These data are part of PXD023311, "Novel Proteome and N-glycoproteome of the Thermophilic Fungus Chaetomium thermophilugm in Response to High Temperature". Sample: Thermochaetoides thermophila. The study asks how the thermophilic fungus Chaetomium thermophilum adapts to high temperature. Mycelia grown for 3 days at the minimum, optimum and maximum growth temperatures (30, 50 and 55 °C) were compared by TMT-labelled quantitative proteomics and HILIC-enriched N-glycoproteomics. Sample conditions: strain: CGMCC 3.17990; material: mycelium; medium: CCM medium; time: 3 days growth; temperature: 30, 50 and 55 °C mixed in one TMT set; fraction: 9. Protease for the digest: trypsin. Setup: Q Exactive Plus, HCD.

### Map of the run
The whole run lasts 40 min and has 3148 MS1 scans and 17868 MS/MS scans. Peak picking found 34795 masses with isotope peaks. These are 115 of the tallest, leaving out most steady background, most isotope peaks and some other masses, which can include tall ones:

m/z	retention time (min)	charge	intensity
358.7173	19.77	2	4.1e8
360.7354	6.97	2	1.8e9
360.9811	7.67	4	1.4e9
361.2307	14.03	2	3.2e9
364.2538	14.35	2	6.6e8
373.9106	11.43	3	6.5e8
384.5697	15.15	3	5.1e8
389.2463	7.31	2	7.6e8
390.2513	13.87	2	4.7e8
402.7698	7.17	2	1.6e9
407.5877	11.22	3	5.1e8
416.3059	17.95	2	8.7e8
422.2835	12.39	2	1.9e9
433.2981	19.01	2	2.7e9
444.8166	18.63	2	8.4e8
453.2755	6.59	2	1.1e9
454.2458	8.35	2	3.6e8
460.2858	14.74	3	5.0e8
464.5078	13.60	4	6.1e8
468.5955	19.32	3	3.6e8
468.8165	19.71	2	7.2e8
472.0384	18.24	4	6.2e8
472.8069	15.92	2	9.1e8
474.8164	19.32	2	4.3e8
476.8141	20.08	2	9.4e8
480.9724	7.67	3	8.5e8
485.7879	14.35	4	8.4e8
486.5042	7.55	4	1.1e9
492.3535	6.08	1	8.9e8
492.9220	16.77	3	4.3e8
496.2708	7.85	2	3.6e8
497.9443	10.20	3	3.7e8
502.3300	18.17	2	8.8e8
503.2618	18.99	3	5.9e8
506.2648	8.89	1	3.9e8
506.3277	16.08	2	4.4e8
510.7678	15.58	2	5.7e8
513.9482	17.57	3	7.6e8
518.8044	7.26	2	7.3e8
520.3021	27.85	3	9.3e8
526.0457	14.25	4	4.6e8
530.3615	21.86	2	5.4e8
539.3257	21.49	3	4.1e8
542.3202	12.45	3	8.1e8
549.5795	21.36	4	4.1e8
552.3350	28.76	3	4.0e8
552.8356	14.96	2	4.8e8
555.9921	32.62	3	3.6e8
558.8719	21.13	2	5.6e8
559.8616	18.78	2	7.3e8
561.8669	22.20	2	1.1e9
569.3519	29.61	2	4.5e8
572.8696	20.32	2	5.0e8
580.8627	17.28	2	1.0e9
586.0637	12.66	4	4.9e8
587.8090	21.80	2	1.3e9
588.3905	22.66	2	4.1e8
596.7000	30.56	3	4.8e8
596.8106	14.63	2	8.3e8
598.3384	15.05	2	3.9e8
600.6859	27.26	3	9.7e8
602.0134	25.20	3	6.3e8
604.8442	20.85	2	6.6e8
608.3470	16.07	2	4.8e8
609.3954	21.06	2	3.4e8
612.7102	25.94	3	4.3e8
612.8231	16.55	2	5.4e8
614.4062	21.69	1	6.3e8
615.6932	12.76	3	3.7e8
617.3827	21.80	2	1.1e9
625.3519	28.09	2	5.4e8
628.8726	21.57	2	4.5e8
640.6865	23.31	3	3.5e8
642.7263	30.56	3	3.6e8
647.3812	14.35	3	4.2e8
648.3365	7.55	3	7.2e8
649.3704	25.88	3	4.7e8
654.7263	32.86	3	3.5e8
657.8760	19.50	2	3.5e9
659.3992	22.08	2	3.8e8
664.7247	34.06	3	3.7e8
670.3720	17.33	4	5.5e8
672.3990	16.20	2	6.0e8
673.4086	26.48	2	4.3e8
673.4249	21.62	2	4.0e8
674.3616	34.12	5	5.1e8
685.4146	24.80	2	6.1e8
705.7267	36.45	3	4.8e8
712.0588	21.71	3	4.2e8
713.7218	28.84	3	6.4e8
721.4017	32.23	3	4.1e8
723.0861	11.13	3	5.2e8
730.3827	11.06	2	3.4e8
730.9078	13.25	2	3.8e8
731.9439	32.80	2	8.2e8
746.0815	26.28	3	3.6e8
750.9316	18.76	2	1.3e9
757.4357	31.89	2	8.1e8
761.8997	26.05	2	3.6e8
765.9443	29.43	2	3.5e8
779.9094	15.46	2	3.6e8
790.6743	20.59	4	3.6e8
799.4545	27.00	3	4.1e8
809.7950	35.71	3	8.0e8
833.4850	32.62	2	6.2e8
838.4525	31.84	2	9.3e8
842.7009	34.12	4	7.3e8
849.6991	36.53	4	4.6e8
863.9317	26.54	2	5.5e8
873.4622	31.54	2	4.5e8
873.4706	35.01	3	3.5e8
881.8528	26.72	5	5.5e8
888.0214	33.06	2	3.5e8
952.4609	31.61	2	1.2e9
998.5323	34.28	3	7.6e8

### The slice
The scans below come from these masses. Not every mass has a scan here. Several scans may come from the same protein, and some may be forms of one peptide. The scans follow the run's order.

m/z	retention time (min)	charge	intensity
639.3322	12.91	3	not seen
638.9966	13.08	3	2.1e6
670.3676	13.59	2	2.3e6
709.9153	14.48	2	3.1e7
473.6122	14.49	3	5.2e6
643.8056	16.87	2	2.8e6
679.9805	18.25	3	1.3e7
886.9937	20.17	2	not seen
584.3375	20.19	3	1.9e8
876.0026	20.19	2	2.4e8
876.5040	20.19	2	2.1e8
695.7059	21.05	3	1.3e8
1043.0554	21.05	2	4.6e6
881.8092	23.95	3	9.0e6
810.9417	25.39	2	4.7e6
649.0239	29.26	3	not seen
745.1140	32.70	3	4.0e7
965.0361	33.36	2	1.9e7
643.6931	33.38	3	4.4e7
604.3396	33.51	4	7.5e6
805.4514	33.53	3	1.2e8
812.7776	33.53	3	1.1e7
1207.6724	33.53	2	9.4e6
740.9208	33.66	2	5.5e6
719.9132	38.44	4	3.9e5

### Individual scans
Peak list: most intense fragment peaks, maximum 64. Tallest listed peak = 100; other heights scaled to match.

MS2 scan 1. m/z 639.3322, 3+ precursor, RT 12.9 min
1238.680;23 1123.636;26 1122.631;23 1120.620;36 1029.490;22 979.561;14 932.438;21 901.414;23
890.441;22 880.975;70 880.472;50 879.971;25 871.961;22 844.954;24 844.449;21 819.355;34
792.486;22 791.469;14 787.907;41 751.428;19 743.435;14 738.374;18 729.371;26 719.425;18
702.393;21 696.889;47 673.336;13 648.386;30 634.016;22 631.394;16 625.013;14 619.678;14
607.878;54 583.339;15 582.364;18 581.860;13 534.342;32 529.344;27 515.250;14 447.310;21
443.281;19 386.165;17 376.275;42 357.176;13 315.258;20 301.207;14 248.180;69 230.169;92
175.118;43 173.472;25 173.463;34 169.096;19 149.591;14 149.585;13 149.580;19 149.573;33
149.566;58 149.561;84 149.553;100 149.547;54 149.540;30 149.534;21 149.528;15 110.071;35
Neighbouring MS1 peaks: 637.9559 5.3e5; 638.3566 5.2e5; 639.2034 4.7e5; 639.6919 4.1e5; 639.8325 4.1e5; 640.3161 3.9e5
Peptide: (+229.16)-AAAASTPSPLGNEEQSR via the M+1 peak
Chance of being right: 0.75
Protein: Uncharacterized protein (CTHT_0006680, G0RYH2, Chaetomium thermophilum), if the peptide is right
Marked peaks: 175.118: y1, 819.355: y7, 932.438: y8, 1029.490: y9, 515.250: y9++, 301.207: b1, 443.281: b3, 702.393: b6, 583.339: b5-H2O, 230.169: tag ion

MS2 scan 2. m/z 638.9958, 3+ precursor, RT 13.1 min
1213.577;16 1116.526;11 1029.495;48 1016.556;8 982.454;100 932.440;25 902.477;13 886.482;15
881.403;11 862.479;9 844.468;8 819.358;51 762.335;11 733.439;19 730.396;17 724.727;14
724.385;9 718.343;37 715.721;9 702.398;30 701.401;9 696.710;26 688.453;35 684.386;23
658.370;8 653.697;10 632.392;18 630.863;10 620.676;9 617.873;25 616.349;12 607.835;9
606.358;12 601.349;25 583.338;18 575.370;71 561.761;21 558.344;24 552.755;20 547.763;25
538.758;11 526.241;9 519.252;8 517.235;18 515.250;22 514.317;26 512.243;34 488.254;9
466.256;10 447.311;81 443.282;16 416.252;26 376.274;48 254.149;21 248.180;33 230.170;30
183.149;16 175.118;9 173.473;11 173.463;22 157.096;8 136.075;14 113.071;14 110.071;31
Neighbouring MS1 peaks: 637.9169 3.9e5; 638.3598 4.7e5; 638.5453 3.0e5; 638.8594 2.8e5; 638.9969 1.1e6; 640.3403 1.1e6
Peptide: (+229.16)-AAAASTPSPLGNEEQSR
Chance of being right: 0.99
Protein: Uncharacterized protein (CTHT_0006680, G0RYH2, Chaetomium thermophilum)
Marked peaks: 175.118: y1, 519.252: y4, 762.335: y6, 819.358: y7, 932.440: y8, 1029.495: y9, 515.250: y9++, 1116.526: y10, 1213.577: y11, 443.282: b3, 514.317: b4, 601.349: b5, 702.398: b6, 886.482: b8, 583.338: b5-H2O, 684.386: b6-H2O, 230.170: tag ion

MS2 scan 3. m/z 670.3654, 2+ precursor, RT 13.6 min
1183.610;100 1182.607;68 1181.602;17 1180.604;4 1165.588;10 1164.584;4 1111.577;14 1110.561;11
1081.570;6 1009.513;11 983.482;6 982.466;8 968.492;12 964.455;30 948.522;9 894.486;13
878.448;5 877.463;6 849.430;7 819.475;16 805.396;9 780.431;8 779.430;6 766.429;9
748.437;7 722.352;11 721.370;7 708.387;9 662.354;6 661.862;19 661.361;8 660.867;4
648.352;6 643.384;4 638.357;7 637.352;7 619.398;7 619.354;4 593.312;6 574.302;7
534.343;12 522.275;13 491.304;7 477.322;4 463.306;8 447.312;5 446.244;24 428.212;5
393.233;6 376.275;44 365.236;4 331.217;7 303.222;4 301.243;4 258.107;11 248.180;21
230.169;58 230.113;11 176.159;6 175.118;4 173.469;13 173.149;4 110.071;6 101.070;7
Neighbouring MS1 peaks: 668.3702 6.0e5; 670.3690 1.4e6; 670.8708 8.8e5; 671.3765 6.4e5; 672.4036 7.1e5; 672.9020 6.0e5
Peptide: (+229.16)-TDQFQDK(+229.16)
Chance of being right: 0.99
Protein: Putative integral membrane protein (CTHT_0001930, G0RZ72, Chaetomium thermophilum)
Marked peaks: 376.275: y1, 491.304: y2, 619.354: y3, 766.429: y4, 894.486: y5, 1009.513: y6, 331.217: b1, 446.244: b2, 574.302: b3, 721.370: b4, 849.430: b5, 964.455: b6, 877.463: y5-NH3, 303.222: a1, 661.361: parent-H2O++, 101.070: Imm-Q, 230.169: tag ion

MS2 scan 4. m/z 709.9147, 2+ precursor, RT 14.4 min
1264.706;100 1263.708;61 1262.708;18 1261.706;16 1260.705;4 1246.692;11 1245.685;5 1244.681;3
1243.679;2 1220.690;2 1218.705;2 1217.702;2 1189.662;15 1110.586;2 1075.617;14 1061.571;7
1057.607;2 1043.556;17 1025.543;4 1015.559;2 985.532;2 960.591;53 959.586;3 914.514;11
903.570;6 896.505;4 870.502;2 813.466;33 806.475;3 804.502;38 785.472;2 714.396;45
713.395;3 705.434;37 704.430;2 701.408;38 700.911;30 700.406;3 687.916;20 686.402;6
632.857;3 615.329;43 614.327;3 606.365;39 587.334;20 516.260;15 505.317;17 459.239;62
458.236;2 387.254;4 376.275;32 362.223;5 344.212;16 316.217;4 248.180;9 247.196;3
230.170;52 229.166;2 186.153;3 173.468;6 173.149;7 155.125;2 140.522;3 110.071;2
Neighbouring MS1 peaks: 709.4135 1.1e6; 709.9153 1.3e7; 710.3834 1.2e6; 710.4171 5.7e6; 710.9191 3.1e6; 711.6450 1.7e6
Peptide: (+229.16)-NDGVVVTEK(+229.16)
Chance of being right: 0.99
Protein: P-type Na(+) transporter (CTHT_0030720, G0S451, Chaetomium thermophilum)
Marked peaks: 376.275: y1, 505.317: y2, 606.365: y3, 705.434: y4, 804.502: y5, 903.570: y6, 960.591: y7, 1075.617: y8, 344.212: b1, 459.239: b2, 516.260: b3, 615.329: b4, 714.396: b5, 813.466: b6, 914.514: b7, 1043.556: b8, 1057.607: y8-H2O, 896.505: b7-H2O, 1025.543: b8-H2O, 316.217: a1, 587.334: a4, 686.402: a5, 785.472: a6, 1015.559: a8, 700.911: parent-H2O++, 701.408: parent-NH3++, 230.170: tag ion

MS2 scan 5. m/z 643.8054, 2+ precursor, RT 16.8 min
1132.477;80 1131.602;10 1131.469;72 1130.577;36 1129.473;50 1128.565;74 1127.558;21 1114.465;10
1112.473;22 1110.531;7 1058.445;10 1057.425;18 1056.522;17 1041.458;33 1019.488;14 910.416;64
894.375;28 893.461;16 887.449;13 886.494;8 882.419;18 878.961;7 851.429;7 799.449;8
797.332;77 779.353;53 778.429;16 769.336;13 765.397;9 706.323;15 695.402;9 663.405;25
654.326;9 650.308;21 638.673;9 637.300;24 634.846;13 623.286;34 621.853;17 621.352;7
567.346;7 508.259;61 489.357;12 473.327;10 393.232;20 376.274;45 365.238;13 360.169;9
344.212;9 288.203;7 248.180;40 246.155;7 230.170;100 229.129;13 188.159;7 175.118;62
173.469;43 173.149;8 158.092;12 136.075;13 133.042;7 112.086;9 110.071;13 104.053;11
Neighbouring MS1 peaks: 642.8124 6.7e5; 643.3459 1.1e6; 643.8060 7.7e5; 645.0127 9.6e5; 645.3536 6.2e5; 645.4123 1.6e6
Peptide: (+229.16)-YDEC(+57.02)IMAR
Chance of being right: 0.99
Protein: Uncharacterized protein (CTHT_0073530, G0SHV7, Chaetomium thermophilum)
Marked peaks: 175.118: y1, 246.155: y2, 650.308: y5, 779.353: y6, 894.375: y7, 393.232: b1, 508.259: b2, 637.300: b3, 797.332: b4, 910.416: b5, 1041.458: b6, 158.092: y1-NH3, 229.129: y2-NH3, 360.169: y3-NH3, 365.238: a1, 769.336: a4, 882.419: a5, 104.053: Imm-M, 112.086: Imm-R-NH3, 133.042: Imm-C(cam), 136.075: Imm-Y, 230.170: tag ion

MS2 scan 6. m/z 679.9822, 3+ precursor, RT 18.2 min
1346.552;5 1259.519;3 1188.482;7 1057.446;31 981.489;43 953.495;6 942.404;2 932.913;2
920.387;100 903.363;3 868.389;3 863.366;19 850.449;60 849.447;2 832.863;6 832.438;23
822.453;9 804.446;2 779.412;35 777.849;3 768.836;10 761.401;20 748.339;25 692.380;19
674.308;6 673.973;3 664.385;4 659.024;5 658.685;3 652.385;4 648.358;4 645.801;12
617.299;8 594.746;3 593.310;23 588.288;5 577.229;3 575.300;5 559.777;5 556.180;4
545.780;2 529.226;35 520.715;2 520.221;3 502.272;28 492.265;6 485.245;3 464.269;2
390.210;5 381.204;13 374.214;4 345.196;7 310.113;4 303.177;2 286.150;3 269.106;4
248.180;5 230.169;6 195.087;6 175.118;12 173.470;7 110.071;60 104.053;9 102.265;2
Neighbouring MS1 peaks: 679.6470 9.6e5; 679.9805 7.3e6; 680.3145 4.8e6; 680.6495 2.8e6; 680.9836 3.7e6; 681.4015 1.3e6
Peptide: (+229.16)-DFTVSAMHGDMDQAQR
Chance of being right: 0.99
Protein: ATP-dependent RNA helicase eIF4A (CTHT_0067210, G0SGQ7, Chaetomium thermophilum)
Marked peaks: 175.118: y1, 303.177: y2, 374.214: y3, 502.272: y4, 617.299: y5, 748.339: y6, 863.366: y7, 920.387: y8, 1057.446: y9, 529.226: y9++, 1188.482: y10, 594.746: y10++, 1259.519: y11, 1346.552: y12, 345.196: b1, 492.265: b2, 593.310: b3, 692.380: b4, 779.412: b5, 850.449: b6, 981.489: b7, 559.777: b8++, 588.288: b9++, 645.801: b10++, 768.836: b12++, 832.863: b13++, 868.389: b14++, 286.150: y2-NH3, 485.245: y4-NH3, 903.363: y8-NH3, 520.221: y9-H2O++, 520.715: y9-NH3++, 575.300: b3-H2O, 761.401: b5-H2O, 832.438: b6-H2O, 464.269: a2, 664.385: a4, 822.453: a6, 953.495: a7, 673.973: parent-H2O+++, 674.308: parent-NH3+++, 195.087: internal HG, 269.106: internal MH, 310.113: internal HGD, 104.053: Imm-M, 110.071: Imm-H, 230.169: tag ion

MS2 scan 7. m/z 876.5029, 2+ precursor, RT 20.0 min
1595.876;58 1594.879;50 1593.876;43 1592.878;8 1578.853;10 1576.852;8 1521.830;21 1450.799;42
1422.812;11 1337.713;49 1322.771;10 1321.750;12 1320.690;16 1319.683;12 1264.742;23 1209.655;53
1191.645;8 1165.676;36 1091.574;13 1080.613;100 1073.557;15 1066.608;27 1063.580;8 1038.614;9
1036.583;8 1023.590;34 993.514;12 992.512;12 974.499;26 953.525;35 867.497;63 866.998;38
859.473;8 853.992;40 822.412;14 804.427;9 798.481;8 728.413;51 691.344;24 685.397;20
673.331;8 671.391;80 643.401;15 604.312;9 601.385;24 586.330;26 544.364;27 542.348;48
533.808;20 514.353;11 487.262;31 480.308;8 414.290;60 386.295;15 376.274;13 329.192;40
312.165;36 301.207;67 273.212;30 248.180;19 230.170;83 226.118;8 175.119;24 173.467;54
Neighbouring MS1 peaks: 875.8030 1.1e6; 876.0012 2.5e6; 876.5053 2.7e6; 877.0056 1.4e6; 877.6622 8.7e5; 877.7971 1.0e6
Peptide: (+229.16)-ALQEGPQIVVGTPGR via the M+1 peak
Chance of being right: 0.99
Protein: ATP-dependent RNA helicase eIF4A (CTHT_0067210, G0SGQ7, Chaetomium thermophilum)
Marked peaks: 175.119: y1, 329.192: y3, 487.262: y5, 586.330: y6, 685.397: y7, 798.481: y8, 1023.590: y10, 1080.613: y11, 1209.655: y12, 1337.713: y13, 1450.799: y14, 301.207: b1, 414.290: b2, 542.348: b3, 671.391: b4, 728.413: b5, 953.525: b7, 1066.608: b8, 1165.676: b9, 1264.742: b10, 1422.812: b12, 312.165: y3-NH3, 1063.580: y11-NH3, 1191.645: y12-H2O, 1320.690: y13-NH3, 273.212: a1, 386.295: a2, 514.353: a3, 643.401: a4, 1038.614: a8, 866.998: parent-H2O++, 226.118: internal PQ, 230.170: tag ion, 867.497: parent-H2O++ iso1

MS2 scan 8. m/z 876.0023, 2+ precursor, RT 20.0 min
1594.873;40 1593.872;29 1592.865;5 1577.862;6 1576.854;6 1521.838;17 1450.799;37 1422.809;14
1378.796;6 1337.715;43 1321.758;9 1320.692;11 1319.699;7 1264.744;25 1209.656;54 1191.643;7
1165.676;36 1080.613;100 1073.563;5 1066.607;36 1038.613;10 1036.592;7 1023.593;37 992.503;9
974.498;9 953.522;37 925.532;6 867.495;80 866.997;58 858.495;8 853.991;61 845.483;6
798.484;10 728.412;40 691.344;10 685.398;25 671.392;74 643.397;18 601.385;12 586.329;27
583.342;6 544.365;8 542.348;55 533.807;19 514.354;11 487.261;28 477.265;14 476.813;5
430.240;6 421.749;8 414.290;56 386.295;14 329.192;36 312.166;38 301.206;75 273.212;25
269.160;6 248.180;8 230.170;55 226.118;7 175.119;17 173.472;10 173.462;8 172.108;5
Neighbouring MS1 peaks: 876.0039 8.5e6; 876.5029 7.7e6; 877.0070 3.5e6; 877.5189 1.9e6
Peptide: (+229.16)-ALQEGPQIVVGTPGR
Chance of being right: 0.99
Protein: ATP-dependent RNA helicase eIF4A (CTHT_0067210, G0SGQ7, Chaetomium thermophilum)
Marked peaks: 175.119: y1, 329.192: y3, 430.240: y4, 487.261: y5, 586.329: y6, 685.398: y7, 798.484: y8, 1023.593: y10, 1080.613: y11, 1209.656: y12, 1337.715: y13, 1450.799: y14, 301.206: b1, 414.290: b2, 542.348: b3, 671.392: b4, 728.412: b5, 953.522: b7, 1066.607: b8, 1165.676: b9, 1264.744: b10, 1321.758: b11, 1422.809: b12, 312.166: y3-NH3, 1191.643: y12-H2O, 1319.699: y13-H2O, 1320.692: y13-NH3, 273.212: a1, 386.295: a2, 514.354: a3, 643.397: a4, 925.532: a7, 1038.613: a8, 866.997: parent-H2O++, 867.495: parent-NH3++, 226.118: internal PQ, 230.170: tag ion

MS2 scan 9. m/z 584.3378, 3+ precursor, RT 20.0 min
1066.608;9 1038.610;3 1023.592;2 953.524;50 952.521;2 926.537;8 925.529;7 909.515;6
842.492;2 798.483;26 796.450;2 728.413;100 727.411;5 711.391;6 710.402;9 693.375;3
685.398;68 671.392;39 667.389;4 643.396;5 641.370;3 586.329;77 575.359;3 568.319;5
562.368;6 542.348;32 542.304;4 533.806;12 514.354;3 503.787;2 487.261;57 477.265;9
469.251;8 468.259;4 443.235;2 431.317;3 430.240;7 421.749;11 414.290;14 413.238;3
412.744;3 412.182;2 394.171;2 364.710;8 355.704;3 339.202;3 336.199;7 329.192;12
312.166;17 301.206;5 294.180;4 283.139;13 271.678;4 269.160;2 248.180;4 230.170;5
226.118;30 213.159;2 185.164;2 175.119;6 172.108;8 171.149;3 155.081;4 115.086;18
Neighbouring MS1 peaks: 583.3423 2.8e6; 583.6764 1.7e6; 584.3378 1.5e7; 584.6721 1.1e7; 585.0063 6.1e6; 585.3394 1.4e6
The same neutral mass as scan 8, in a different charge state and at about the same time. Recurring here: scan 8's y1, y3, y4, y5, y6, y7, y8 and y10.
Peptide: (+229.16)-ALQEGPQIVVGTPGR
Chance of being right: 0.99
Protein: ATP-dependent RNA helicase eIF4A (CTHT_0067210, G0SGQ7, Chaetomium thermophilum)
Marked peaks: 175.119: y1, 329.192: y3, 430.240: y4, 487.261: y5, 586.329: y6, 685.398: y7, 798.483: y8, 926.537: y9, 1023.592: y10, 301.206: b1, 414.290: b2, 542.348: b3, 671.392: b4, 728.413: b5, 953.524: b7, 1066.608: b8, 312.166: y3-NH3, 469.251: y5-H2O, 568.319: y6-H2O, 667.389: y7-H2O, 909.515: y9-NH3, 503.787: y10-NH3++, 710.402: b5-H2O, 711.391: b5-NH3, 514.354: a3, 643.396: a4, 925.529: a7, 1038.610: a8, 155.081: internal GP, 185.164: internal IV-CO, 213.159: internal IV, 226.118: internal PQ, 283.139: internal GPQ, 339.202: internal PQI, 412.182: internal QEGP, 230.170: tag ion

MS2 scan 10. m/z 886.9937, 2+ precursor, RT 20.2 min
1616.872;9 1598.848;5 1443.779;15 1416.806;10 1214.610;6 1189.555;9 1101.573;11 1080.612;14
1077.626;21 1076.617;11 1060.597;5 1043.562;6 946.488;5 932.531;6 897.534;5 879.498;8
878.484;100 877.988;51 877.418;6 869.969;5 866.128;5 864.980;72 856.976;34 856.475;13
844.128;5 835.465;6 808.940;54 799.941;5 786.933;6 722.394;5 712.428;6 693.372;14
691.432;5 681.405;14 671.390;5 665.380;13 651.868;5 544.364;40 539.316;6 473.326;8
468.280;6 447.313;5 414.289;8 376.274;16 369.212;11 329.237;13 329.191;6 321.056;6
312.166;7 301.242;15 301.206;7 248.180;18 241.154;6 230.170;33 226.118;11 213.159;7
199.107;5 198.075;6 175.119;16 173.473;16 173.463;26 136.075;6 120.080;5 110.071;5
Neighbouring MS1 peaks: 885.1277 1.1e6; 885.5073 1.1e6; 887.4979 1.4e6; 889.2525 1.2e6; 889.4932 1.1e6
Peptide: (+229.16)-ALQEGPQIVVGTPGR, carrying a sodium ion in place of a proton (+21.982 Da) at an undetermined site
Chance of being right: 0.40
Protein: ATP-dependent RNA helicase eIF4A (CTHT_0067210, G0SGQ7, Chaetomium thermophilum), if the peptide is right
Marked peaks: 175.119: y1, 329.191: y3, 1080.612: y11, 301.206: b1, 414.289: b2, 693.372: b4, 312.166: y3-NH3, 1214.610: y12-NH3, 665.380: a4, 877.988: parent-H2O++, 878.484: parent-NH3++, 230.170: tag ion

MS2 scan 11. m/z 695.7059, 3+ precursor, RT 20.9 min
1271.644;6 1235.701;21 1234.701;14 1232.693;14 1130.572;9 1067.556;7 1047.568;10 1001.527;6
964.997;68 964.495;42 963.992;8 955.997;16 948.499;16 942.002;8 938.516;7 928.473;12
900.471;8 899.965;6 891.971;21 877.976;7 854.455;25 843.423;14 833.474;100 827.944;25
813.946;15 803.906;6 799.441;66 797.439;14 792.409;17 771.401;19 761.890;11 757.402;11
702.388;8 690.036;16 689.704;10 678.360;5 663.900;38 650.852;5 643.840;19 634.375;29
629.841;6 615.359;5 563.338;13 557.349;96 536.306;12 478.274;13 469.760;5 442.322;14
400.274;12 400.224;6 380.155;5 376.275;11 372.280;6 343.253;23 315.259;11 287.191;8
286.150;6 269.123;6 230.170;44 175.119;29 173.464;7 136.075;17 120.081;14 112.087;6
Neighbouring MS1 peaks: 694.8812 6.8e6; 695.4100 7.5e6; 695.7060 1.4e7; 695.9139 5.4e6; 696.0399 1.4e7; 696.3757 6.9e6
Peptide: (+229.16)-GIYAYGFERPSAIQQR
Chance of being right: 0.99
Protein: ATP-dependent RNA helicase eIF4A (CTHT_0067210, G0SGQ7, Chaetomium thermophilum)
Marked peaks: 175.119: y1, 615.359: y5, 702.388: y6, 799.441: y7, 400.224: y7++, 478.274: y8++, 761.890: y13++, 843.423: y14++, 899.965: y15++, 287.191: b1, 400.274: b2, 563.338: b3, 634.375: b4, 797.439: b5, 854.455: b6, 1001.527: b7, 1130.572: b8, 643.840: b9++, 771.401: b12++, 827.944: b13++, 891.971: b14++, 955.997: b15++, 286.150: y2-NH3, 938.516: y8-NH3, 469.760: y8-NH3++, 1067.556: y9-NH3, 1271.644: y11-NH3, 372.280: a2, 689.704: parent-H2O+++, 690.036: parent-NH3+++, 112.087: Imm-R-NH3, 120.081: Imm-F, 136.075: Imm-Y, 230.170: tag ion, 900.471: y15++ iso1
Another precursor seems to contribute: (+229.16)-LVDPSIC(+57.02)K(+229.16), charge 2, m/z 695.41; its peaks: 376.275: y1, 442.322: b2, 536.306: y2, 557.349: b3, 833.474: y5, 948.499: y6, 1047.568: y7

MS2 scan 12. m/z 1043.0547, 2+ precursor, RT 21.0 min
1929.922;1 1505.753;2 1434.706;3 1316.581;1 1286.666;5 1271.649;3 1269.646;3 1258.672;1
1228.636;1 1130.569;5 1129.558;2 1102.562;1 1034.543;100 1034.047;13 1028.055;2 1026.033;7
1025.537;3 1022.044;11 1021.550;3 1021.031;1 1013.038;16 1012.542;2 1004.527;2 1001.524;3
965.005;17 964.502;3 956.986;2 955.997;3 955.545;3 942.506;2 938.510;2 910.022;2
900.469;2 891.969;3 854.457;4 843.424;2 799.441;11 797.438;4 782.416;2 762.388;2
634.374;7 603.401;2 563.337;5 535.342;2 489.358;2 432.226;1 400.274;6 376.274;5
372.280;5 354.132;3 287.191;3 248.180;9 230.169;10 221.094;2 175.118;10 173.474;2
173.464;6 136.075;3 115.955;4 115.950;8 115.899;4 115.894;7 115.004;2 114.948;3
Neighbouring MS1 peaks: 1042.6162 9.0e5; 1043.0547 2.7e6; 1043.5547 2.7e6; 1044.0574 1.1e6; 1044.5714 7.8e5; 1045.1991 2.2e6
Same neutral mass as scan 11, in a different charge state and at about the same time. Shared peaks include that scan's b6, b7, b8, b14++, b15++, y1, y7 and y14++.
Peptide: (+229.16)-GIYAYGFERPSAIQQR
Chance of being right: 0.99
Protein: ATP-dependent RNA helicase eIF4A (CTHT_0067210, G0SGQ7, Chaetomium thermophilum)
Marked peaks: 175.118: y1, 799.441: y7, 955.545: y8, 843.424: y14++, 287.191: b1, 400.274: b2, 563.337: b3, 634.374: b4, 797.438: b5, 854.457: b6, 1001.524: b7, 1130.569: b8, 1286.666: b9, 891.969: b14++, 955.997: b15++, 782.416: y7-NH3, 938.510: y8-NH3, 1271.649: y11-NH3, 1434.706: y12-NH3, 1505.753: y13-NH3, 1269.646: b9-NH3, 762.388: b12-H2O++, 372.280: a2, 535.342: a3, 1258.672: a9, 1034.047: parent-H2O++, 1034.543: parent-NH3++, 136.075: Imm-Y, 230.169: tag ion

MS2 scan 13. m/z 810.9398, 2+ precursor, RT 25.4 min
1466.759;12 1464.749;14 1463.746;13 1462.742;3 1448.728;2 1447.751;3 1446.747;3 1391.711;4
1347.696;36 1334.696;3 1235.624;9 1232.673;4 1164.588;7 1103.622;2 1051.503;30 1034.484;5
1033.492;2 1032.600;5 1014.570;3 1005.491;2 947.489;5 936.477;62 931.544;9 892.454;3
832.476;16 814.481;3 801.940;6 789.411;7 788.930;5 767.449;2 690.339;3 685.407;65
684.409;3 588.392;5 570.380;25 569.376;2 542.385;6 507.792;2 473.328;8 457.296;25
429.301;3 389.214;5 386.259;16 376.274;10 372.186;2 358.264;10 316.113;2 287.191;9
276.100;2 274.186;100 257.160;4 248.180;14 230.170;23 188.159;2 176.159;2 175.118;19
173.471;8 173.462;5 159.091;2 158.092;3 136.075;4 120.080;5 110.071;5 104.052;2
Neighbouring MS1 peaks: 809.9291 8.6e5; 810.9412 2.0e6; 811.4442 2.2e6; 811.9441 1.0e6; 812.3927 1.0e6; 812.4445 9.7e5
Peptide: (+229.16)-GVAIN(+0.98)FVTAEDVR
Chance of being right: 0.99
Protein: ATP-dependent RNA helicase eIF4A (CTHT_0067210, G0SGQ7, Chaetomium thermophilum)
Marked peaks: 175.118: y1, 274.186: y2, 389.214: y3, 690.339: y6, 789.411: y7, 936.477: y8, 1051.503: y9, 1164.588: y10, 1235.624: y11, 1334.696: y12, 287.191: b1, 386.259: b2, 457.296: b3, 570.380: b4, 685.407: b5, 832.476: b6, 931.544: b7, 1032.600: b8, 1103.622: b9, 1232.673: b10, 1347.696: b11, 158.092: y1-NH3, 257.160: y2-NH3, 372.186: y3-NH3, 1033.492: y9-H2O, 1034.484: y9-NH3, 358.264: a2, 429.301: a3, 542.385: a4, 801.940: parent-H2O++, 316.113: internal AED, 120.080: Imm-F, 230.170: tag ion

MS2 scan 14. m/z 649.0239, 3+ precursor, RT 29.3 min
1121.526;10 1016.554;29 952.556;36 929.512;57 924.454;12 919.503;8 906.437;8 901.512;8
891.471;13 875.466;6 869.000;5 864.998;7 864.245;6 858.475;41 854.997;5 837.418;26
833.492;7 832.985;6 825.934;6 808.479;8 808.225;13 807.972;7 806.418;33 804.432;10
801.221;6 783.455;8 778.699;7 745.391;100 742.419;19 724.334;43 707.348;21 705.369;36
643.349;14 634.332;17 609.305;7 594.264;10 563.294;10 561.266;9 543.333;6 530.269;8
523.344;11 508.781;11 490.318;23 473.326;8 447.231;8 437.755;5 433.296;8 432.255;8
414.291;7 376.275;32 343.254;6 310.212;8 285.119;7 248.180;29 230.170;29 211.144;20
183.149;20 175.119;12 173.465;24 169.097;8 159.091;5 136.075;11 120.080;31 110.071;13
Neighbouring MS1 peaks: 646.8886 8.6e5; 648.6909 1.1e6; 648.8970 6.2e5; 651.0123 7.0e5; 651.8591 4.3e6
Peptide: (+229.16)-ALESDLAPIVIM(+15.99)ASNR
Chance of being right: 0.98
Protein: RuvB-like helicase (CTHT_0006170, G0RYC2, Chaetomium thermophilum)
Marked peaks: 175.119: y1, 447.231: y4, 594.264: y5, 707.348: y6, 806.418: y7, 919.503: y8, 1016.554: y9, 508.781: y9++, 414.291: b2, 543.333: b3, 745.391: b5, 858.475: b6, 929.512: b7, 530.269: y5-CH4SO, 742.419: y7-CH4SO, 952.556: y9-CH4SO, 901.512: a7, 643.349: parent-NH3+++, 310.212: internal PIV, 230.170: tag ion
Another precursor seems to contribute: (+229.16)-SYEDLSQSVAAMSLGR, charge 3, m/z 648.33; its peaks: 432.255: y4, 563.294: y5, 609.305: b3, 634.332: y6, 705.369: y7, 724.334: b4, 804.432: y8, 837.418: b5, 891.471: y9, 924.454: b6

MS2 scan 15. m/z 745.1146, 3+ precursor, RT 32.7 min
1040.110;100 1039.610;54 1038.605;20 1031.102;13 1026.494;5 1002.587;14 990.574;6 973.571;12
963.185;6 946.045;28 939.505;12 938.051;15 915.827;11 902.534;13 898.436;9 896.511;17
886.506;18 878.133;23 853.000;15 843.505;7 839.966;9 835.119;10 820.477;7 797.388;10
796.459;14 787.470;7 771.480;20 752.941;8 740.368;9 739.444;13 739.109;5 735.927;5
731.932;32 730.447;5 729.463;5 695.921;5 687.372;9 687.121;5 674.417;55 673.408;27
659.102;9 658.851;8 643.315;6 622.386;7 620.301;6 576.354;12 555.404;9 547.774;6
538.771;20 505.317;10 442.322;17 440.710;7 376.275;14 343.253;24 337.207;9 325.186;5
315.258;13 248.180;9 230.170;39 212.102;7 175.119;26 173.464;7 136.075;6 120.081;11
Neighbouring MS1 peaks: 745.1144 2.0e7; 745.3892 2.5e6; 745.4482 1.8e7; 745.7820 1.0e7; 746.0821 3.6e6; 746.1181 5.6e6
Peptide: (+229.16)-IVLTDDK(+229.16)FNSIVAAIR
Chance of being right: 0.99
Protein: P-type Na(+) transporter (CTHT_0030720, G0S451, Chaetomium thermophilum)
Marked peaks: 175.119: y1, 729.463: y7, 843.505: y8, 990.574: y9, 674.417: y10++, 731.932: y11++, 839.966: y13++, 896.511: y14++, 946.045: y15++, 343.253: b1, 442.322: b2, 555.404: b3, 771.480: b5, 886.506: b6, 622.386: b7++, 695.921: b8++, 752.941: b9++, 796.459: b10++, 853.000: b11++, 902.534: b12++, 938.051: b13++, 973.571: b14++, 315.258: a1, 739.109: parent-H2O+++, 739.444: parent-NH3+++, 120.081: Imm-F, 230.170: tag ion

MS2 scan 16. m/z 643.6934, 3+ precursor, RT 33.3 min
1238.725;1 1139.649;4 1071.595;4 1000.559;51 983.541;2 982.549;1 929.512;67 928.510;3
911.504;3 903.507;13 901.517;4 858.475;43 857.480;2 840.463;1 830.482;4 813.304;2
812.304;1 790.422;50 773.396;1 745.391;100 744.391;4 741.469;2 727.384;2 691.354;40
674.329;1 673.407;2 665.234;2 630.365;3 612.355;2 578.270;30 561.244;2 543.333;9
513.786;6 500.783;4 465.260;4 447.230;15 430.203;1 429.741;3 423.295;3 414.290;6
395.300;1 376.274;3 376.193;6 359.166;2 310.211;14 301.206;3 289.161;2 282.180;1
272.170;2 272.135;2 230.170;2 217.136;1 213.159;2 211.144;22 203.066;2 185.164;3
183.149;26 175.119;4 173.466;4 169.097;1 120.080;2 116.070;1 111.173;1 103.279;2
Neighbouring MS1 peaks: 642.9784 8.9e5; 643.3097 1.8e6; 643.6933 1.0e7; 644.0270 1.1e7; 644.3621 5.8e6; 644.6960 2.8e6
Compared with scan 14, this peptide measures about 15.99 Da lighter. The peaks in common include that scan's b2, b3, b5, b6, b7, y1 and y4. Moved by the same mass: that scan's y5 to 578.270, y6 to 691.354, y7 to 790.422, y8 to 903.507, y9 to 1000.559.
Peptide: (+229.16)-ALESDLAPIVIMASNR
Chance of being right: 0.99
Protein: RuvB-like helicase (CTHT_0006170, G0RYC2, Chaetomium thermophilum)
Marked peaks: 175.119: y1, 289.161: y2, 376.193: y3, 447.230: y4, 578.270: y5, 691.354: y6, 790.422: y7, 903.507: y8, 1000.559: y9, 500.783: y9++, 1071.595: y10, 301.206: b1, 414.290: b2, 543.333: b3, 630.365: b4, 745.391: b5, 858.475: b6, 929.512: b7, 1139.649: b9, 1238.725: b10, 272.135: y2-NH3, 359.166: y3-NH3, 430.203: y4-NH3, 561.244: y5-NH3, 674.329: y6-NH3, 773.396: y7-NH3, 982.549: y9-H2O, 983.541: y9-NH3, 612.355: b4-H2O, 727.384: b5-H2O, 840.463: b6-H2O, 911.504: b7-H2O, 830.482: a6, 901.517: a7, 169.097: internal AP, 183.149: internal PI-CO, 185.164: internal IV-CO, 203.066: internal SD, 211.144: internal PI, 213.159: internal IV, 282.180: internal LAP, 310.211: internal PIV, 423.295: internal PIVI, 230.170: tag ion

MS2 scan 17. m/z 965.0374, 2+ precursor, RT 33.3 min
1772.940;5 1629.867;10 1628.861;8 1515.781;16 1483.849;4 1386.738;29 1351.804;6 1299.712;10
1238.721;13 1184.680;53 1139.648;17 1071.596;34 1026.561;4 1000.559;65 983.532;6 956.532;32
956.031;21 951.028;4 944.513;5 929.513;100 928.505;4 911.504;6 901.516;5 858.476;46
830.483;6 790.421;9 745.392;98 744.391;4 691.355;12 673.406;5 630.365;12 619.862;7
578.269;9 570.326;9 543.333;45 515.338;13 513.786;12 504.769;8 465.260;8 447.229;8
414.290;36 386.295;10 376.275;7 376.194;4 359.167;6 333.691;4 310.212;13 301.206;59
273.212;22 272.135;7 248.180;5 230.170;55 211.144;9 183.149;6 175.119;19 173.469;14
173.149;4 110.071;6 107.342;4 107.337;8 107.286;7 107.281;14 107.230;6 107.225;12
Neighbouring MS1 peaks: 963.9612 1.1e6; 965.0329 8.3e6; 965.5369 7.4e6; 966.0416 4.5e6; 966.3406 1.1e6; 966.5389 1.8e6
The same neutral mass as scan 16, at another charge and at about the same time. Shared peaks include scan 16's y1, y3, y4, y5, y6, y7, y9 and y10.
Peptide: (+229.16)-ALESDLAPIVIMASNR
Chance of being right: 0.99
Protein: RuvB-like helicase (CTHT_0006170, G0RYC2, Chaetomium thermophilum)
Marked peaks: 175.119: y1, 376.194: y3, 447.229: y4, 578.269: y5, 691.355: y6, 790.421: y7, 1000.559: y9, 1071.596: y10, 1184.680: y11, 1299.712: y12, 1386.738: y13, 1515.781: y14, 1628.861: y15, 301.206: b1, 414.290: b2, 543.333: b3, 630.365: b4, 745.392: b5, 858.476: b6, 929.513: b7, 1026.561: b8, 1139.648: b9, 1238.721: b10, 1351.804: b11, 272.135: y2-NH3, 359.167: y3-NH3, 983.532: y9-NH3, 911.504: b7-H2O, 273.212: a1, 386.295: a2, 515.338: a3, 830.483: a6, 901.516: a7, 956.031: parent-H2O++, 183.149: internal PI-CO, 211.144: internal PI, 310.212: internal PIV, 230.170: tag ion, 956.532: parent-H2O++ iso1, 1629.867: y15 iso1

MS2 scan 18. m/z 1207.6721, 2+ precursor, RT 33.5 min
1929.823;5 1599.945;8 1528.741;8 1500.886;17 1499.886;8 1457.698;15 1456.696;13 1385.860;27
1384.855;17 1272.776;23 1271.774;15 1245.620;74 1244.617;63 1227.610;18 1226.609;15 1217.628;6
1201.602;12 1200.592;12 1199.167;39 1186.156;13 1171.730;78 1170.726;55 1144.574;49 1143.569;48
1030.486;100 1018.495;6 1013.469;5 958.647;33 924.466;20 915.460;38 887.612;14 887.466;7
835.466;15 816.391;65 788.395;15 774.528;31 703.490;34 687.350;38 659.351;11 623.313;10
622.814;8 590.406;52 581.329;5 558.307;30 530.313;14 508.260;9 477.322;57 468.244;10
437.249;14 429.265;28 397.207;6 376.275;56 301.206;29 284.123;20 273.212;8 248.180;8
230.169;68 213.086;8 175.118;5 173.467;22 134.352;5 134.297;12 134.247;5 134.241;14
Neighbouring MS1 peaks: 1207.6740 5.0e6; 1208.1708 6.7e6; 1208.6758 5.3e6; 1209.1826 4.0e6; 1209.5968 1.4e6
Peptide: (+229.16)-AQEEEVDLTPDALALLTK(+229.16)
Chance of being right: 0.99
Protein: RuvB-like helicase (CTHT_0006170, G0RYC2, Chaetomium thermophilum)
Marked peaks: 376.275: y1, 477.322: y2, 590.406: y3, 703.490: y4, 774.528: y5, 887.612: y6, 958.647: y7, 1170.726: y9, 1271.774: y10, 1384.855: y11, 1499.886: y12, 301.206: b1, 429.265: b2, 558.307: b3, 687.350: b4, 816.391: b5, 915.460: b6, 1030.486: b7, 1143.569: b8, 1244.617: b9, 1456.696: b11, 1013.469: b7-NH3, 1226.609: b9-H2O, 273.212: a1, 530.313: a3, 659.351: a4, 788.395: a5, 887.466: a6, 1199.167: parent-NH3++, 213.086: internal PD, 284.123: internal PDA, 397.207: internal PDAL, 468.244: internal PDALA, 581.329: internal PDALAL, 230.169: tag ion, 1144.574: b8 iso1, 1171.730: y9 iso1, 1227.610: b9-H2O iso1, 1245.620: b9 iso1, 1385.860: y11 iso1, 1457.698: b11 iso1

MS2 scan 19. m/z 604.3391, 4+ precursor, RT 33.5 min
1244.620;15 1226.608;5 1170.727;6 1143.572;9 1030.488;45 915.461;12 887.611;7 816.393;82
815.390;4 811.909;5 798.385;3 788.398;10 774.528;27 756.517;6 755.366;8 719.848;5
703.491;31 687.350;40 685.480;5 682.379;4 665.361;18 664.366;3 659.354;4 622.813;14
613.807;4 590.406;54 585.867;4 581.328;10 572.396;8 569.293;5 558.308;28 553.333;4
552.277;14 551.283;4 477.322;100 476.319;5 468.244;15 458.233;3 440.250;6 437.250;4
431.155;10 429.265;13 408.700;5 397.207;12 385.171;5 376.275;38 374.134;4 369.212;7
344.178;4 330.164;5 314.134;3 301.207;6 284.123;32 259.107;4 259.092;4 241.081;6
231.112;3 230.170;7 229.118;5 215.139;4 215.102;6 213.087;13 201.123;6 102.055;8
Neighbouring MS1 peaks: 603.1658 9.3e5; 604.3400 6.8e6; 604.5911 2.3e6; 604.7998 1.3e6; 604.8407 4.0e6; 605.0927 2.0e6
Same neutral mass as scan 18, in a different charge state and at about the same time. The peaks in common include that scan's b9, y1, y2, y3, y4, y5, y6 and y9.
Peptide: (+229.16)-AQEEEVDLTPDALALLTK(+229.16)
Chance of being right: 0.99
Protein: RuvB-like helicase (CTHT_0006170, G0RYC2, Chaetomium thermophilum)
Marked peaks: 376.275: y1, 477.322: y2, 590.406: y3, 703.491: y4, 774.528: y5, 887.611: y6, 1170.727: y9, 585.867: y9++, 301.207: b1, 429.265: b2, 558.308: b3, 687.350: b4, 816.393: b5, 915.461: b6, 1030.488: b7, 1143.572: b8, 1244.620: b9, 572.396: y3-H2O, 685.480: y4-H2O, 756.517: y5-H2O, 798.385: b5-H2O, 1226.608: b9-H2O, 659.354: a4, 788.398: a5, 201.123: internal EV-CO, 213.087: internal PD, 215.102: internal VD, 215.139: internal LT, 229.118: internal EV, 241.081: internal EE-H2O, 259.092: internal EE, 284.123: internal PDA, 314.134: internal TPD, 330.164: internal DLT, 385.171: internal TPDA, 397.207: internal PDAL, 468.244: internal PDALA, 581.328: internal PDALAL, 102.055: Imm-E, 230.170: tag ion

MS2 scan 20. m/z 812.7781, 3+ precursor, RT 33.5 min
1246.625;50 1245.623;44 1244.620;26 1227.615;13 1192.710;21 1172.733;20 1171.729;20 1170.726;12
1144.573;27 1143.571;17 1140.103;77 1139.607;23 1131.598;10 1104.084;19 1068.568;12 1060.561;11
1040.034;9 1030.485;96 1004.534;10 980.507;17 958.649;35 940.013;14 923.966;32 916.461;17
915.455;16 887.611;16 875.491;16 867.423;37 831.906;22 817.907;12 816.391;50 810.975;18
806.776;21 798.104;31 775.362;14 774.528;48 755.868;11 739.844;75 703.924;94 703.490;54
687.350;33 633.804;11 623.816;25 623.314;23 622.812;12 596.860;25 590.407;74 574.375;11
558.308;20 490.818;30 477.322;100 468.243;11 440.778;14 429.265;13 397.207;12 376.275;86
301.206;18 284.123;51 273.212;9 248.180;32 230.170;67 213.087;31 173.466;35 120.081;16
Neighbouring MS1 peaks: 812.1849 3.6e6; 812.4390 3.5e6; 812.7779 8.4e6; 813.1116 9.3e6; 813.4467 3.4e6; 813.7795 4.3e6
Relative to scan 18, this peptide measures about 21.98 Da heavier. Recurring here: that scan's b9, y1, y2, y3, y4, y5, y6 and y7. Moved by the same mass: that scan's y9 to 1192.710.
Peptide: (+229.16)-AQEEEVDLTPDALALLTK(+229.16) + a sodium ion in place of a proton (+21.982 Da) (site open)
Chance of being right: 0.90
Protein: RuvB-like helicase (CTHT_0006170, G0RYC2, Chaetomium thermophilum)
Marked peaks: 376.275: y1, 477.322: y2, 590.407: y3, 703.490: y4, 774.528: y5, 887.611: y6, 958.649: y7, 1192.710: y9, 596.860: y9++, 703.924: y11++, 810.975: y13++, 875.491: y14++, 940.013: y15++, 1004.534: y16++, 1068.568: y17++, 301.206: b1, 429.265: b2, 558.308: b3, 687.350: b4, 816.391: b5, 915.455: b6, 1030.485: b7, 1143.571: b8, 1244.620: b9, 273.212: a1, 806.776: parent-H2O+++, 230.170: tag ion, 916.461: b6 iso1

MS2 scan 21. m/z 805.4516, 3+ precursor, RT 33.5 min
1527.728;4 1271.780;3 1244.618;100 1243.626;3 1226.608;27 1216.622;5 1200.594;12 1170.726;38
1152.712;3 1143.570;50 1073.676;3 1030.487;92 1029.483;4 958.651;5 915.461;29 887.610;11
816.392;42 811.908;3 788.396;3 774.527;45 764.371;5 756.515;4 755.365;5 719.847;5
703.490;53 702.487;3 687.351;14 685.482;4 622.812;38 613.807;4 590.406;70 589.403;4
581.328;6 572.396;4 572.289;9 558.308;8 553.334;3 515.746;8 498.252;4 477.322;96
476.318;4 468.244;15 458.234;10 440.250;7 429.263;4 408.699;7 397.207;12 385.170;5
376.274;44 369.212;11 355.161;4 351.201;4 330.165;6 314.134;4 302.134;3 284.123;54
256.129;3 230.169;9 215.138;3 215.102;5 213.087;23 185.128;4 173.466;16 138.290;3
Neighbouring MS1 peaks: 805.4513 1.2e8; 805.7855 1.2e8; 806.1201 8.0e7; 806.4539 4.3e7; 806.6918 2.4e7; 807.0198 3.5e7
The same neutral mass as scan 18, at another charge and at about the same time. Shared peaks include that scan's y2, y3, y4, y5, y6, y7, y9 and y10.
Peptide: (+229.16)-AQEEEVDLTPDALALLTK(+229.16)
Chance of being right: 0.99
Protein: RuvB-like helicase (CTHT_0006170, G0RYC2, Chaetomium thermophilum)
Marked peaks: 376.274: y1, 477.322: y2, 590.406: y3, 703.490: y4, 774.527: y5, 887.610: y6, 958.651: y7, 1073.676: y8, 1170.726: y9, 1271.780: y10, 429.263: b2, 558.308: b3, 687.351: b4, 816.392: b5, 915.461: b6, 1030.487: b7, 1143.570: b8, 1244.618: b9, 1527.728: b12, 572.396: y3-H2O, 685.482: y4-H2O, 756.515: y5-H2O, 1152.712: y9-H2O, 1226.608: b9-H2O, 788.396: a5, 1216.622: a9, 185.128: internal AL, 213.087: internal PD, 215.102: internal VD, 215.138: internal LT, 284.123: internal PDA, 314.134: internal TPD, 330.165: internal DLT, 385.170: internal TPDA, 397.207: internal PDAL, 468.244: internal PDALA, 581.328: internal PDALAL, 230.169: tag ion

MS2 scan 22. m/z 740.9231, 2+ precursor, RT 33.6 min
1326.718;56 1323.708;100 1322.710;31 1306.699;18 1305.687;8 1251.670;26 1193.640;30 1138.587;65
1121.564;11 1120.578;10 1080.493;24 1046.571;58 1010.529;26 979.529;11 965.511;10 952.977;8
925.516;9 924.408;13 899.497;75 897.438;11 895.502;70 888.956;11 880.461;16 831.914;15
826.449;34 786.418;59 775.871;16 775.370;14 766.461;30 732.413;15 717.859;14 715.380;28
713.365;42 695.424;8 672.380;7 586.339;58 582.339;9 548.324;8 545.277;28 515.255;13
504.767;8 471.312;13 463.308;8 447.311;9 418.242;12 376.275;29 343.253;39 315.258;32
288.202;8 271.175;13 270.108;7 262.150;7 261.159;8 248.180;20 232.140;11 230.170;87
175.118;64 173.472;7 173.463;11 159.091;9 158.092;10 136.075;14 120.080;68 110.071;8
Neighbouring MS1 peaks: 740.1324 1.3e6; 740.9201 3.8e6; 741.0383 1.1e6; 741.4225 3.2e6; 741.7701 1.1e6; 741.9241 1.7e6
Peptide: (+229.16)-IQDEALFFLR
Chance of being right: 0.99
Protein: F-box domain-containing protein (CTHT_0046600, G0S9P2, Chaetomium thermophilum)
Marked peaks: 175.118: y1, 288.202: y2, 582.339: y4, 695.424: y5, 766.461: y6, 895.502: y7, 1010.529: y8, 1138.587: y9, 343.253: b1, 471.312: b2, 586.339: b3, 715.380: b4, 786.418: b5, 899.497: b6, 1046.571: b7, 1193.640: b8, 158.092: y1-NH3, 271.175: y2-NH3, 418.242: y3-NH3, 1120.578: y9-H2O, 1121.564: y9-NH3, 315.258: a1, 732.413: parent-NH3++, 261.159: internal LF, 120.080: Imm-F, 230.170: tag ion

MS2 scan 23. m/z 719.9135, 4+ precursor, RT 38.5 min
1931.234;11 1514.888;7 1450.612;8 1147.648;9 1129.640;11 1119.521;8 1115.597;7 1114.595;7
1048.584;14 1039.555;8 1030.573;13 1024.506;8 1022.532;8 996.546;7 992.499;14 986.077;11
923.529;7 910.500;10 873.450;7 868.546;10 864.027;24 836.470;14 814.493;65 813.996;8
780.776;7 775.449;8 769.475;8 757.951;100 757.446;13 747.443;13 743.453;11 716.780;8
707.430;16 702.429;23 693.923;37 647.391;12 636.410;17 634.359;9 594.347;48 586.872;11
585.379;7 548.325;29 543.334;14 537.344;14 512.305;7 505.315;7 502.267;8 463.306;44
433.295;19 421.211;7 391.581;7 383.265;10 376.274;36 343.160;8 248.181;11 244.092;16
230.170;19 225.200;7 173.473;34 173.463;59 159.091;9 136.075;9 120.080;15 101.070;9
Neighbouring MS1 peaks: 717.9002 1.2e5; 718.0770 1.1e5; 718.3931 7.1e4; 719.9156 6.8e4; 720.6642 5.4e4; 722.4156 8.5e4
Peptide: (+229.16)-K(+229.16)PFIEVVDQIVQDAELMSK(+229.16)
Chance of being right: 0.99
Protein: Uncharacterized protein (CTHT_0028790, G0S7T9, Chaetomium thermophilum)
Marked peaks: 376.274: y1, 463.306: y2, 594.347: y3, 707.430: y4, 836.470: y5, 1022.532: y7, 537.344: b5++, 586.872: b6++, 636.410: b7++, 693.923: b8++, 1514.888: b9, 757.951: b9++, 814.493: b10++, 864.027: b11++, 244.092: internal DQ, 343.160: internal VDQ, 101.070: Imm-Q, 120.080: Imm-F, 230.170: tag ion

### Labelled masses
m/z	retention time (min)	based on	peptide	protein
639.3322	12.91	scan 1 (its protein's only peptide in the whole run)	(+229.16)-AAAASTPSPLGNEEQSR via the M+1 peak (uncertain)	Uncharacterized protein (G0RYH2), if the peptide is right (rests on one peptide)
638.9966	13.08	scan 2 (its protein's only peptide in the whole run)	(+229.16)-AAAASTPSPLGNEEQSR	Uncharacterized protein (G0RYH2) (rests on one peptide)
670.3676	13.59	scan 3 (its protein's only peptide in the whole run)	(+229.16)-TDQFQDK(+229.16)	Putative integral membrane protein (G0RZ72) (rests on one peptide)
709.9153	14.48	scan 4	(+229.16)-NDGVVVTEK(+229.16)	P-type Na(+) transporter (G0S451)
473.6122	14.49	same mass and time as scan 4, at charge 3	(+229.16)-NDGVVVTEK(+229.16)	P-type Na(+) transporter (G0S451)
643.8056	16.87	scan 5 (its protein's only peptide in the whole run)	(+229.16)-YDEC(+57.02)IMAR	Uncharacterized protein (G0SHV7) (rests on one peptide)
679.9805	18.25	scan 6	(+229.16)-DFTVSAMHGDMDQAQR	ATP-dependent RNA helicase eIF4A (G0SGQ7)
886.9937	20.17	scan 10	(+229.16)-ALQEGPQIVVGTPGR with a sodium ion in place of a proton (+21.982 Da) (unlocalised) (only a guess)	ATP-dependent RNA helicase eIF4A (G0SGQ7), if the peptide is right
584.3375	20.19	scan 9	(+229.16)-ALQEGPQIVVGTPGR	ATP-dependent RNA helicase eIF4A (G0SGQ7)
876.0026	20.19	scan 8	(+229.16)-ALQEGPQIVVGTPGR	ATP-dependent RNA helicase eIF4A (G0SGQ7)
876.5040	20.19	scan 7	(+229.16)-ALQEGPQIVVGTPGR via the M+1 peak	ATP-dependent RNA helicase eIF4A (G0SGQ7)
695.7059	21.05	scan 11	(+229.16)-GIYAYGFERPSAIQQR	ATP-dependent RNA helicase eIF4A (G0SGQ7)
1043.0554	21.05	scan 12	(+229.16)-GIYAYGFERPSAIQQR	ATP-dependent RNA helicase eIF4A (G0SGQ7)
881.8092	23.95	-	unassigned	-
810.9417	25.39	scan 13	(+229.16)-GVAIN(+0.98)FVTAEDVR	ATP-dependent RNA helicase eIF4A (G0SGQ7)
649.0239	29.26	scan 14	(+229.16)-ALESDLAPIVIM(+15.99)ASNR	RuvB-like helicase (G0RYC2)
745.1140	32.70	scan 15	(+229.16)-IVLTDDK(+229.16)FNSIVAAIR	P-type Na(+) transporter (G0S451)
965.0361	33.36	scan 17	(+229.16)-ALESDLAPIVIMASNR	RuvB-like helicase (G0RYC2)
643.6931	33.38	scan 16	(+229.16)-ALESDLAPIVIMASNR	RuvB-like helicase (G0RYC2)
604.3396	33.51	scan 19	(+229.16)-AQEEEVDLTPDALALLTK(+229.16)	RuvB-like helicase (G0RYC2)
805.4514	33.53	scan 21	(+229.16)-AQEEEVDLTPDALALLTK(+229.16)	RuvB-like helicase (G0RYC2)
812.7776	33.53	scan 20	(+229.16)-AQEEEVDLTPDALALLTK(+229.16) and a sodium ion in place of a proton (+21.982 Da), position not fixed by the fragments	RuvB-like helicase (G0RYC2)
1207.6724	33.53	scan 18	(+229.16)-AQEEEVDLTPDALALLTK(+229.16)	RuvB-like helicase (G0RYC2)
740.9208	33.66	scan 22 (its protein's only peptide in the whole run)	(+229.16)-IQDEALFFLR	F-box domain-containing protein (G0S9P2) (rests on one peptide)
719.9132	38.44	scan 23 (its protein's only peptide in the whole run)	(+229.16)-K(+229.16)PFIEVVDQIVQDAELMSK(+229.16)	Uncharacterized protein (G0S7T9) (rests on one peptide)

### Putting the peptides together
- Scans 4 and 15: 2 peptides of P-type Na(+) transporter (CTHT_0030720, G0S451, Chaetomium thermophilum). These scans cover residues 626-634 and 811-826 of its 1158 residues.
- Scans 6, 7, 8, 9, 11, 12 and 13: 4 peptides of ATP-dependent RNA helicase eIF4A (CTHT_0067210, G0SGQ7, Chaetomium thermophilum). These scans cover residues 38-53, 138-152, 287-302 and 361-373 of its 397 residues. Scan 10 may belong here too.
- Scans 14, 16, 17, 18, 19, 20 and 21: 2 peptides of RuvB-like helicase (CTHT_0006170, G0RYC2, Chaetomium thermophilum). These scans cover residues 314-329 and 374-391 of its 488 residues.